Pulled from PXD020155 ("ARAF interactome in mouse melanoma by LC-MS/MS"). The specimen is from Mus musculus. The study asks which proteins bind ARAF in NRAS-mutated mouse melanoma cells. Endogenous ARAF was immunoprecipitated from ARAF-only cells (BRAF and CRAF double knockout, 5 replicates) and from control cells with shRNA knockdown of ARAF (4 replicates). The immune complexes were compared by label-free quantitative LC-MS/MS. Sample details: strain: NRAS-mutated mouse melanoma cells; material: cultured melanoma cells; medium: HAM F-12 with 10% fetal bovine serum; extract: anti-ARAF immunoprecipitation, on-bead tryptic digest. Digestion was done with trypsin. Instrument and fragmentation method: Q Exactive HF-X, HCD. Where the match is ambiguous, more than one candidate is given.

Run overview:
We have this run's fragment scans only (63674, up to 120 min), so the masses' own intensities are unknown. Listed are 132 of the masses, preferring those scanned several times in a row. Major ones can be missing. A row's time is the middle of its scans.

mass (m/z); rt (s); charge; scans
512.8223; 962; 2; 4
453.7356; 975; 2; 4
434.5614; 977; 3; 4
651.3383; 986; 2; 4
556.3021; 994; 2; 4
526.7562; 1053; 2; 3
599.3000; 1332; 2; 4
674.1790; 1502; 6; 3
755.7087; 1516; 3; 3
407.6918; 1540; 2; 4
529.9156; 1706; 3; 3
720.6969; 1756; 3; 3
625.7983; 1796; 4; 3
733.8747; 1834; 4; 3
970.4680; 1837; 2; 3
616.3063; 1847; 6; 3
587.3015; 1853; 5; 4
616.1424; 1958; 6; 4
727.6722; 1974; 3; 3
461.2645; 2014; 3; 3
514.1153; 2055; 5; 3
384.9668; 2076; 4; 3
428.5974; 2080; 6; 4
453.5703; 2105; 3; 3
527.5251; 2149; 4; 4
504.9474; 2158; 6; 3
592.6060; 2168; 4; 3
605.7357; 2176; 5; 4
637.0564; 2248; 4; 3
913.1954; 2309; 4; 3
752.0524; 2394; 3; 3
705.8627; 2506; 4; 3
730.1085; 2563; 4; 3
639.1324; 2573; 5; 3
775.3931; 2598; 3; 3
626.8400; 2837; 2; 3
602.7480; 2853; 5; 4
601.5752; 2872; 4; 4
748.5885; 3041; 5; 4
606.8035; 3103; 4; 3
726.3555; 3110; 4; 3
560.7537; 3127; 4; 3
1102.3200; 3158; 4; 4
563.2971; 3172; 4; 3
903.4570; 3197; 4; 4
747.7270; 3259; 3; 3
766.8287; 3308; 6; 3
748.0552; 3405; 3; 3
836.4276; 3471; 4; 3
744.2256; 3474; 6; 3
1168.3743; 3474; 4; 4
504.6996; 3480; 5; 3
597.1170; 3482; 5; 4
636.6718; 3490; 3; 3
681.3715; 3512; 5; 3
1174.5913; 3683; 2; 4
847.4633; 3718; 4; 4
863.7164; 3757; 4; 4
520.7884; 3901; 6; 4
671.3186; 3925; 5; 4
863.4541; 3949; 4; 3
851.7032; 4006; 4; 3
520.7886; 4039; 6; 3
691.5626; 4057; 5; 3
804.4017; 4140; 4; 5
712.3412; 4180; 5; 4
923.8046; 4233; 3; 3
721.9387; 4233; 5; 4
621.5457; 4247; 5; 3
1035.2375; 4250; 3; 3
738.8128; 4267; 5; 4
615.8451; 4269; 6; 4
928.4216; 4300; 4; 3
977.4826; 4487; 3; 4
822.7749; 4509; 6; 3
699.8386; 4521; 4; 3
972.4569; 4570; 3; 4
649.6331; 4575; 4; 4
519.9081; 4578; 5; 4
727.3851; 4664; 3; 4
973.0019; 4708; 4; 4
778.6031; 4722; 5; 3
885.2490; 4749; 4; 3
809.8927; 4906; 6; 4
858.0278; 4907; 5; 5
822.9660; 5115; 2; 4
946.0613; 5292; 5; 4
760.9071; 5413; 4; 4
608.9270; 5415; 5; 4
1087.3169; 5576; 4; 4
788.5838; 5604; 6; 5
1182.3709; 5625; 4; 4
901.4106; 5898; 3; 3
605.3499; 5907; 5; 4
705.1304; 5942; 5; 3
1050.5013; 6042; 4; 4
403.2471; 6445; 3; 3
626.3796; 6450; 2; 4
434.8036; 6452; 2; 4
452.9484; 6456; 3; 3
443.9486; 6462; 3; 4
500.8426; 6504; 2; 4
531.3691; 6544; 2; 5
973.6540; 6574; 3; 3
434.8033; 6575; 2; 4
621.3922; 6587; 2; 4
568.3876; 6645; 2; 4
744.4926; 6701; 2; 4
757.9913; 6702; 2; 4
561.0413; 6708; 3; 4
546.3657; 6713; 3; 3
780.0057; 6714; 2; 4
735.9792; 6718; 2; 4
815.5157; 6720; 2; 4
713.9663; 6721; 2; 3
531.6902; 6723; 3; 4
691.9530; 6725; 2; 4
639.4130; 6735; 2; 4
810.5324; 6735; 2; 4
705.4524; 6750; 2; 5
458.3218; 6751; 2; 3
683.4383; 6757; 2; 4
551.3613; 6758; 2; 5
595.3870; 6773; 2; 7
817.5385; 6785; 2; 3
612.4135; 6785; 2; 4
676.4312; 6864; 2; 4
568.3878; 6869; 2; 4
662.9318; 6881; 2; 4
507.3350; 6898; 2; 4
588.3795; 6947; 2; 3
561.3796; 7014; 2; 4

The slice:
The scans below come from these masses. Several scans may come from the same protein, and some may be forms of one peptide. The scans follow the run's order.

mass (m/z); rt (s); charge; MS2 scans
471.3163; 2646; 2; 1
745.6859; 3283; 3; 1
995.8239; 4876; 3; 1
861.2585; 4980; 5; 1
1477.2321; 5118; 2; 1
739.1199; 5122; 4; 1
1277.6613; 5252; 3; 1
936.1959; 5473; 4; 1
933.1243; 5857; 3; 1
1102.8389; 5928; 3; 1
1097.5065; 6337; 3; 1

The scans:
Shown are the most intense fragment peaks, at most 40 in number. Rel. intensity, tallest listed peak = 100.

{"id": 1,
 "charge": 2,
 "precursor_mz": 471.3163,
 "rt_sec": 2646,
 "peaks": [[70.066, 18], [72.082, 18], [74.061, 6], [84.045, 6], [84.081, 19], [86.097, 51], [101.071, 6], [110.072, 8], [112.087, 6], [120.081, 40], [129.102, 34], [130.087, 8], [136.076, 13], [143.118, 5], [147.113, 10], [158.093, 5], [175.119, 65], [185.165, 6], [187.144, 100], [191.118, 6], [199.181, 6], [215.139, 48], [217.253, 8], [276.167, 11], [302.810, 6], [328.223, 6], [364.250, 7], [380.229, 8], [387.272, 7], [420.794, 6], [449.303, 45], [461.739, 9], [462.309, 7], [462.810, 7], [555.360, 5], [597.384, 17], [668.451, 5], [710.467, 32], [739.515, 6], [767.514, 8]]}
Putative peptide: TLLARLVR
Assignment confidence: 0.99
Protein: 2-oxoglutarate dehydrogenase complex component E1 (Ogdh, Q60597)
Fragment annotation: 175.12: y1, 387.27: y3, 364.25: y6^2, 420.79: y7^2, 215.14: b2, 328.22: b3, 555.36: b5, 668.45: b6, 767.51: b7, 158.09: y1-NH3, 597.38: y5-NH3, 710.47: y6-NH3, 74.06: a1, 187.14: a2, 739.52: a7, 462.31: prec-H2O^2, 72.08: immonium V, 86.10: immonium L/I, 112.09: immonium R-NH3, 462.81: prec-H2O^2+i

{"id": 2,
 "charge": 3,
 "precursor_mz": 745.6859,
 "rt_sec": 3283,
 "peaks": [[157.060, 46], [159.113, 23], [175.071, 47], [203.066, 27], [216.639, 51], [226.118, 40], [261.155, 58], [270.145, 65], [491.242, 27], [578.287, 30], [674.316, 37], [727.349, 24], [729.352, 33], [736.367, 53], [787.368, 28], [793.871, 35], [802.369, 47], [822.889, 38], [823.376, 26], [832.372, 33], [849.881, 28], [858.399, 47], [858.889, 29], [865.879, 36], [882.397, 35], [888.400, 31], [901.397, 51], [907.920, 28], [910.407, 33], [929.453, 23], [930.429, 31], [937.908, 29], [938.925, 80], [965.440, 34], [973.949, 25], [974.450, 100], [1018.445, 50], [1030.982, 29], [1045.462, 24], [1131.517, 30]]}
Putative peptide: SSLATMAHAQSLVEAQPNVDK, carrying a calcium ion in place of two protons (+37.947 Da) at an undetermined site
Assignment confidence: 0.40
Protein: 2-oxoglutarate dehydrogenase complex component E1 (Ogdh, Q60597), if the peptide is right
Fragment annotation: 787.37: y14^2, 822.89: y15^2, 888.40: y16^2, 938.93: y17^2, 974.45: y18^2, 1030.98: y19^2, 175.07: b2, 832.37: b16^2, 937.91: b18^2, 674.32: y12-H2O^2, 930.43: y17-NH3^2, 965.44: y18-H2O^2, 157.06: b2-H2O, 270.15: b3-H2O, 823.38: b16-H2O^2, 226.12: QP internal

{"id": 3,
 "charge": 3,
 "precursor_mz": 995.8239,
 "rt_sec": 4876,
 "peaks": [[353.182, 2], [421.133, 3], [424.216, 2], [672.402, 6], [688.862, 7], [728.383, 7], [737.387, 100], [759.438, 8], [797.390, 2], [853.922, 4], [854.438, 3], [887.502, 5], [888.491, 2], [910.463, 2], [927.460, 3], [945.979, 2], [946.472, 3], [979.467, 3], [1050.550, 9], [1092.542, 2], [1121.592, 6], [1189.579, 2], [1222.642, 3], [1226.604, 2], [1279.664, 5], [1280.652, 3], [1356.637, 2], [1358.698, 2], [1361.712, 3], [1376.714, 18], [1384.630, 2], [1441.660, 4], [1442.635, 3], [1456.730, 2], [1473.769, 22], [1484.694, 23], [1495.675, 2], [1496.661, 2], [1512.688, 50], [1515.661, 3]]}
Putative peptide: SW(diox)DIFFRNTNAGAPPGTAYQSPLSLSR
Assignment confidence: 0.85
Protein: 2-oxoglutarate dehydrogenase complex component E1 (Ogdh, Q60597)
Fragment annotation: 672.40: y6, 759.44: y7, 887.50: y8, 1050.55: y9, 1121.59: y10, 1222.64: y11, 1279.66: y12, 1376.71: y13, 688.86: y13^2, 1473.77: y14, 737.39: y14^2, 421.13: b3, 1384.63: b11, 1441.66: b12, 1512.69: b13, 1358.70: y13-H2O, 1456.73: y14-NH3, 728.38: y14-H2O^2, 1495.68: b13-NH3, 1356.64: a11, 1484.69: a13, 353.18: PPGT internal, 424.22: PPGTA internal

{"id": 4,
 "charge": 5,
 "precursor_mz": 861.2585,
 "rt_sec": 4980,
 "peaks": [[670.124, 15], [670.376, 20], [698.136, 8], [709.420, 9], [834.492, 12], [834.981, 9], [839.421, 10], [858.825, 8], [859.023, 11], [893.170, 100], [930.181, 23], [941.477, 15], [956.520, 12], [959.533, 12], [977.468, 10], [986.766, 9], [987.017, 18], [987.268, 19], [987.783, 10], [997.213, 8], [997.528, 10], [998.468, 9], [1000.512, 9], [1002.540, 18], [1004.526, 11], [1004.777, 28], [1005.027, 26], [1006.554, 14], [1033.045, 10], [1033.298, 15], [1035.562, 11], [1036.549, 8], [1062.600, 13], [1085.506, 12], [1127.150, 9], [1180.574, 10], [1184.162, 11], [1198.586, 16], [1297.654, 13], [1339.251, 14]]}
Putative peptide: SSLATMAHAQSLVEAQPNVDKLVEDHLAVQSLIRAYQIR
Assignment confidence: 0.90
Protein: 2-oxoglutarate dehydrogenase complex component E1 (Ogdh, Q60597)
Fragment annotation: 709.42: y12^2, 834.49: y14^2, 956.52: y16^2, 1062.60: y18^2, 1184.16: y20^2, 1339.25: y23^2, 893.17: y23^3, 959.53: y25^3, 1002.54: y26^3, 1035.56: y27^3, 998.47: b10, 1085.51: b11, 1198.59: b12, 1297.65: b13, 997.53: y17-NH3^2, 1180.57: b12-H2O

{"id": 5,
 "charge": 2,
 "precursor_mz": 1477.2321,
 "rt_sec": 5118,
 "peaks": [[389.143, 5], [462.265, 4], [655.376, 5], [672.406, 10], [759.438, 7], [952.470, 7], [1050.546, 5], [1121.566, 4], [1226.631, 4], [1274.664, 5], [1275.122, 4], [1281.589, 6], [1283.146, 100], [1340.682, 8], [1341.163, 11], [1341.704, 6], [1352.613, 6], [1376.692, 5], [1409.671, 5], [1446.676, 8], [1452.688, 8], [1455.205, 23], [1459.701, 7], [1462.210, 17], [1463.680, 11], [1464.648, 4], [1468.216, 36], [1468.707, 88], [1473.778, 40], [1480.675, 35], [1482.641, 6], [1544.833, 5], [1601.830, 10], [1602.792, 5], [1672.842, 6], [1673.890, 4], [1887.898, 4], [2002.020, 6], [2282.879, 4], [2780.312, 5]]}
Relative to scan 3, the neutral mass is about 32.00 Da lighter. Shared peaks include scan 3's y6, y7, y9, y13 and y14. Shifted by that mass: that scan's b3 to 389.14, b11 to 1352.61, b12 to 1409.67, b13 to 1480.68.
Putative peptide: SWDIFFRNTNAGAPPGTAYQSPLSLSR
Assignment confidence: 0.99
Protein: 2-oxoglutarate dehydrogenase complex component E1 (Ogdh, Q60597)
Fragment annotation: 462.27: y4, 672.41: y6, 759.44: y7, 1050.55: y9, 1376.69: y13, 1473.78: y14, 1544.83: y15, 1601.83: y16, 1672.84: y17, 2002.02: y20, 1226.63: y23^2, 1283.15: y24^2, 1340.68: y25^2, 389.14: b3, 952.47: b7, 1281.59: b10, 1352.61: b11, 1409.67: b12, 1480.68: b13, 655.38: y6-NH3, 1274.66: y24-NH3^2, 1463.68: b13-NH3, 1468.22: prec-H2O^2, 1468.71: prec-NH3^2

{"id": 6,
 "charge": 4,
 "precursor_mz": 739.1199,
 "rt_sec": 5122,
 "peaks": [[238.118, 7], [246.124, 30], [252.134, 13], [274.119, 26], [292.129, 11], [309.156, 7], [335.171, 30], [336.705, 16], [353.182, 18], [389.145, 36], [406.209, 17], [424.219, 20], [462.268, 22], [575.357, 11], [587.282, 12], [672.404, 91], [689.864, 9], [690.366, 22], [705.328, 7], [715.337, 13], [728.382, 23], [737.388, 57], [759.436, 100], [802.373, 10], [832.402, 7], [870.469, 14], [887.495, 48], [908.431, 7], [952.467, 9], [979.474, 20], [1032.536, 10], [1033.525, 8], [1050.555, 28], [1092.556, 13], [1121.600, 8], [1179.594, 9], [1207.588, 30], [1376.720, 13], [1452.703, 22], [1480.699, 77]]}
Same neutral mass as scan 5, at another charge and at about the same time. Shared peaks include scan 5's b3, b7, b13, y4, y6, y7, y9 and y13.
Putative peptide: SWDIFFRNTNAGAPPGTAYQSPLSLSR
Assignment confidence: 0.99
Protein: 2-oxoglutarate dehydrogenase complex component E1 (Ogdh, Q60597)
Fragment annotation: 462.27: y4, 575.36: y5, 672.40: y6, 336.71: y6^2, 759.44: y7, 887.50: y8, 1050.56: y9, 1121.60: y10, 1376.72: y13, 737.39: y14^2, 274.12: b2, 389.15: b3, 952.47: b7, 705.33: b12^2, 1480.70: b13, 870.47: y8-NH3, 1033.53: y9-NH3, 728.38: y14-H2O^2, 908.43: b17-NH3^2, 246.12: a2, 1452.70: a13, 252.13: PPG internal, 292.13: YQ internal, 353.18: PPGT internal, 424.22: PPGTA internal, 587.28: PPGTAY internal

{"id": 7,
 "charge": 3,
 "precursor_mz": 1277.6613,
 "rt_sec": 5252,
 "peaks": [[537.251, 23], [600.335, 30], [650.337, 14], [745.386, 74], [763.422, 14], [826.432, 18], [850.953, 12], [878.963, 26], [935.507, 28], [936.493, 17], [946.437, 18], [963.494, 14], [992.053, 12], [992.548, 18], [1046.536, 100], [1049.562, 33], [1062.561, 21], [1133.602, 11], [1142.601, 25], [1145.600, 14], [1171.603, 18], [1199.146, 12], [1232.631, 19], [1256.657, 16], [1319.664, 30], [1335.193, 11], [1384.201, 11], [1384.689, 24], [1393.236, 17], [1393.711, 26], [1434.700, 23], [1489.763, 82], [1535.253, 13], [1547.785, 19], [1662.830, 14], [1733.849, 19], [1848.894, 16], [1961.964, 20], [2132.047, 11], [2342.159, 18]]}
Putative peptide: AYQIRGHHVAQLDPLGILDADLDSSVPADIISSTDK
Assignment confidence: 0.99
Protein: 2-oxoglutarate dehydrogenase complex component E1 (Ogdh, Q60597)
Fragment annotation: 537.25: y5, 650.34: y6, 763.42: y7, 1046.54: y10, 1145.60: y11, 1232.63: y12, 1319.66: y13, 1434.70: y14, 1547.79: y15, 1662.83: y16, 1733.85: y17, 1848.89: y18, 1961.96: y19, 2132.05: y21, 2342.16: y23, 1171.60: y23^2, 826.43: b7, 963.49: b8, 1062.56: b9, 1133.60: b10, 1489.76: b13, 745.39: b13^2, 878.96: b16^2, 935.51: b17^2, 992.05: b18^2, 1049.56: b19^2, 1142.60: b21^2, 1199.15: b22^2, 1256.66: b23^2, 1393.24: b26^2, 1335.19: b25-NH3^2, 1384.20: b26-H2O^2, 1384.69: b26-NH3^2, 992.55: b18^2+i

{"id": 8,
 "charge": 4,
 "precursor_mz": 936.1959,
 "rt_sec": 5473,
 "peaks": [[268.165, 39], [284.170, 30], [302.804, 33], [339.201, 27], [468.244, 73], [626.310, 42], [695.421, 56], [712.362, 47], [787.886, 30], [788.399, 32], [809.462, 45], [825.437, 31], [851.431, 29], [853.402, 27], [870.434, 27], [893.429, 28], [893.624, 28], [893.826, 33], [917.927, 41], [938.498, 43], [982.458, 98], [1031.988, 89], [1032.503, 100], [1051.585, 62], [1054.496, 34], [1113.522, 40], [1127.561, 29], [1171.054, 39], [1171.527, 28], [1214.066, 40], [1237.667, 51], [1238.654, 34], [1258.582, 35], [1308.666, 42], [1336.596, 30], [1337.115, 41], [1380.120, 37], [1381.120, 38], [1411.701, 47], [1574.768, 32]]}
Putative peptide: SAPVAAEPFLSGTSSNYVEEMYCAWLENPKSVHK
Assignment confidence: 0.99
Protein: 2-oxoglutarate dehydrogenase complex component E1 (Ogdh, Q60597)
Fragment annotation: 284.17: y2, 695.42: y6, 809.46: y7, 938.50: y8, 1051.59: y9, 1237.67: y10, 1411.70: y12, 1574.77: y13, 787.89: y13^2, 853.40: y14^2, 917.93: y15^2, 982.46: y16^2, 1031.99: y17^2, 1113.52: y18^2, 1214.07: y20^2, 1336.60: y23^2, 1380.12: y24^2, 626.31: b7, 870.43: b9, 1127.56: b12, 339.20: y6-H2O^2, 268.17: APV internal, 468.24: PVAAE internal

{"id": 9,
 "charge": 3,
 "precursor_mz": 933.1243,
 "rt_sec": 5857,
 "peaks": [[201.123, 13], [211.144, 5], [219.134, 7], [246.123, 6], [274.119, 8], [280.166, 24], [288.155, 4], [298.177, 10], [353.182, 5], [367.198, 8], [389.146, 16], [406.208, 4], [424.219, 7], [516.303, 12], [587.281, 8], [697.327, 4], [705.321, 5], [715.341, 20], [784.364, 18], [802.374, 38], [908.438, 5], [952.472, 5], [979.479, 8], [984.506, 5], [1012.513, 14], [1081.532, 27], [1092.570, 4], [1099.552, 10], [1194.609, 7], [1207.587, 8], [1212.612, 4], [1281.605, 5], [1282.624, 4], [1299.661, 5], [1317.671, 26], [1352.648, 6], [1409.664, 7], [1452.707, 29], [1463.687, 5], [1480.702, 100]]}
Compared with scan 5, this peptide measures about 156.10 Da lighter. Recurring here: that scan's b3, b7, b10, b12 and b13. Moved by the same mass: scan 5's y6 to 516.30 (y5 here), y14 to 1317.67 (y13 here).
Putative peptide: SWDIFFRNTNAGAPPGTAYQSPLSLS
Assignment confidence: 0.90
Protein: 2-oxoglutarate dehydrogenase complex component E1 (Ogdh, Q60597)
Fragment annotation: 219.13: y2, 516.30: y5, 1317.67: y13, 274.12: b2, 389.15: b3, 952.47: b7, 1281.61: b10, 1352.65: b11, 1409.66: b12, 1480.70: b13, 201.12: y2-H2O, 288.16: y3-H2O, 1299.66: y13-H2O, 246.12: a2, 1452.71: a13, 211.14: PL internal, 280.17: SPL-H2O internal, 298.18: SPL internal, 353.18: PPGT internal, 424.22: PPGTA internal, 587.28: PPGTAY internal

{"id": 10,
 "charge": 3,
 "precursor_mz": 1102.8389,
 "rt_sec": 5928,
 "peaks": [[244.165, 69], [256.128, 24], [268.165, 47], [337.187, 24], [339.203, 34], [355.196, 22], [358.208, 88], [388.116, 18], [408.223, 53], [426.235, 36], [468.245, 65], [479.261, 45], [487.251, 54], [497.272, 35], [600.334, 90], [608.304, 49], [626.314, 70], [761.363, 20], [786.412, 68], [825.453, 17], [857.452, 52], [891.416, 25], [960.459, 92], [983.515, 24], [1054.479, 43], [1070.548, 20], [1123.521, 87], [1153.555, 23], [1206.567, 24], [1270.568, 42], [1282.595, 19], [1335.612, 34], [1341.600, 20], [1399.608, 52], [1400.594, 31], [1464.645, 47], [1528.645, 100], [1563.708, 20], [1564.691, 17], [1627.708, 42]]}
Putative peptide: SAPVAAEPFLSGTSSNYVEEM(ox)YCAWLENPK
Assignment confidence: 0.99
Protein: 2-oxoglutarate dehydrogenase complex component E1 (Ogdh, Q60597)
Fragment annotation: 244.17: y2, 358.21: y3, 487.25: y4, 600.33: y5, 786.41: y6, 857.45: y7, 960.46: y8, 1123.52: y9, 1270.57: y10, 1399.61: y11, 1528.65: y12, 1627.71: y13, 256.13: b3, 355.20: b4, 426.24: b5, 497.27: b6, 626.31: b7, 983.52: b10, 1070.55: b11, 1206.57: y10-CH4SO, 1464.65: y12-CH4SO, 1563.71: y13-CH4SO, 337.19: b4-H2O, 408.22: b5-H2O, 479.26: b6-H2O, 608.30: b7-H2O, 268.17: APV internal, 339.20: APVA internal, 468.25: PVAAE internal

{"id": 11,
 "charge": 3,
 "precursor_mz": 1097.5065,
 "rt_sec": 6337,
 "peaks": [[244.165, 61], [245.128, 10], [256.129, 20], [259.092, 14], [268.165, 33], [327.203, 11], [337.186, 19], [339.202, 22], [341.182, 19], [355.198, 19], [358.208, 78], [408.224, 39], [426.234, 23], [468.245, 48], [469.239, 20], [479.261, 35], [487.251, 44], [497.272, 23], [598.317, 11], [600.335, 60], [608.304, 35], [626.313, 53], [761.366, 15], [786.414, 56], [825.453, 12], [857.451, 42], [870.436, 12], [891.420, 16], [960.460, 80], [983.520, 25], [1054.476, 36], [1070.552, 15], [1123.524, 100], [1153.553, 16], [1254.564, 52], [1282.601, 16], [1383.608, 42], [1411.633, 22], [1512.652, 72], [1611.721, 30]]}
Against scan 10, the neutral mass is about 16.00 Da lighter. The peaks in common include scan 10's y2, y3, y4, y5, y6, y7, y8 and y9. Shifted by that mass: that scan's y10 to 1254.56, y11 to 1383.61, y12 to 1512.65, y13 to 1611.72.
Putative peptide: SAPVAAEPFLSGTSSNYVEEMYCAWLENPK
Assignment confidence: 0.99
Protein: 2-oxoglutarate dehydrogenase complex component E1 (Ogdh, Q60597)
Fragment annotation: 244.17: y2, 358.21: y3, 487.25: y4, 600.34: y5, 786.41: y6, 857.45: y7, 960.46: y8, 1123.52: y9, 1254.56: y10, 1383.61: y11, 1512.65: y12, 1611.72: y13, 256.13: b3, 355.20: b4, 426.23: b5, 497.27: b6, 626.31: b7, 870.44: b9, 983.52: b10, 1070.55: b11, 341.18: y3-NH3, 469.24: y4-H2O, 337.19: b4-H2O, 408.22: b5-H2O, 479.26: b6-H2O, 608.30: b7-H2O, 327.20: a4, 598.32: a7, 245.13: PF internal, 259.09: EE internal, 268.17: APV internal, 339.20: APVA internal, 468.25: PVAAE internal

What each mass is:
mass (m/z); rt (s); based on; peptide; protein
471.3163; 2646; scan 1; TLLARLVR; Ogdh
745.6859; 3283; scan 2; SSLATMAHAQSLVEAQPNVDK with a calcium ion in place of two protons (+37.947 Da) (unlocalised) (only a guess); Ogdh, if the peptide is right
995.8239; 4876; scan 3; SW(diox)DIFFRNTNAGAPPGTAYQSPLSLSR; Ogdh
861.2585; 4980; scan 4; SSLATMAHAQSLVEAQPNVDKLVEDHLAVQSLIRAYQIR; Ogdh
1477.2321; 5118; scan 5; SWDIFFRNTNAGAPPGTAYQSPLSLSR; Ogdh
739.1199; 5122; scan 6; SWDIFFRNTNAGAPPGTAYQSPLSLSR; Ogdh
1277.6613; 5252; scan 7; AYQIRGHHVAQLDPLGILDADLDSSVPADIISSTDK; Ogdh
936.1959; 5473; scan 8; SAPVAAEPFLSGTSSNYVEEMYCAWLENPKSVHK; Ogdh
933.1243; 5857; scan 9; SWDIFFRNTNAGAPPGTAYQSPLSLS; Ogdh
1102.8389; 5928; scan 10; SAPVAAEPFLSGTSSNYVEEM(ox)YCAWLENPK; Ogdh
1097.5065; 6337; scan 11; SAPVAAEPFLSGTSSNYVEEMYCAWLENPK; Ogdh

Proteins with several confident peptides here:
- Scans 1, 3, 4, 5, 6, 7, 8, 9, 10 and 11: 7 peptides of 2-oxoglutarate dehydrogenase complex component E1 (Ogdh, Q60597). These scans cover residues 41-171 and 253-260 of its 1023 residues. Scan 2 may belong here too.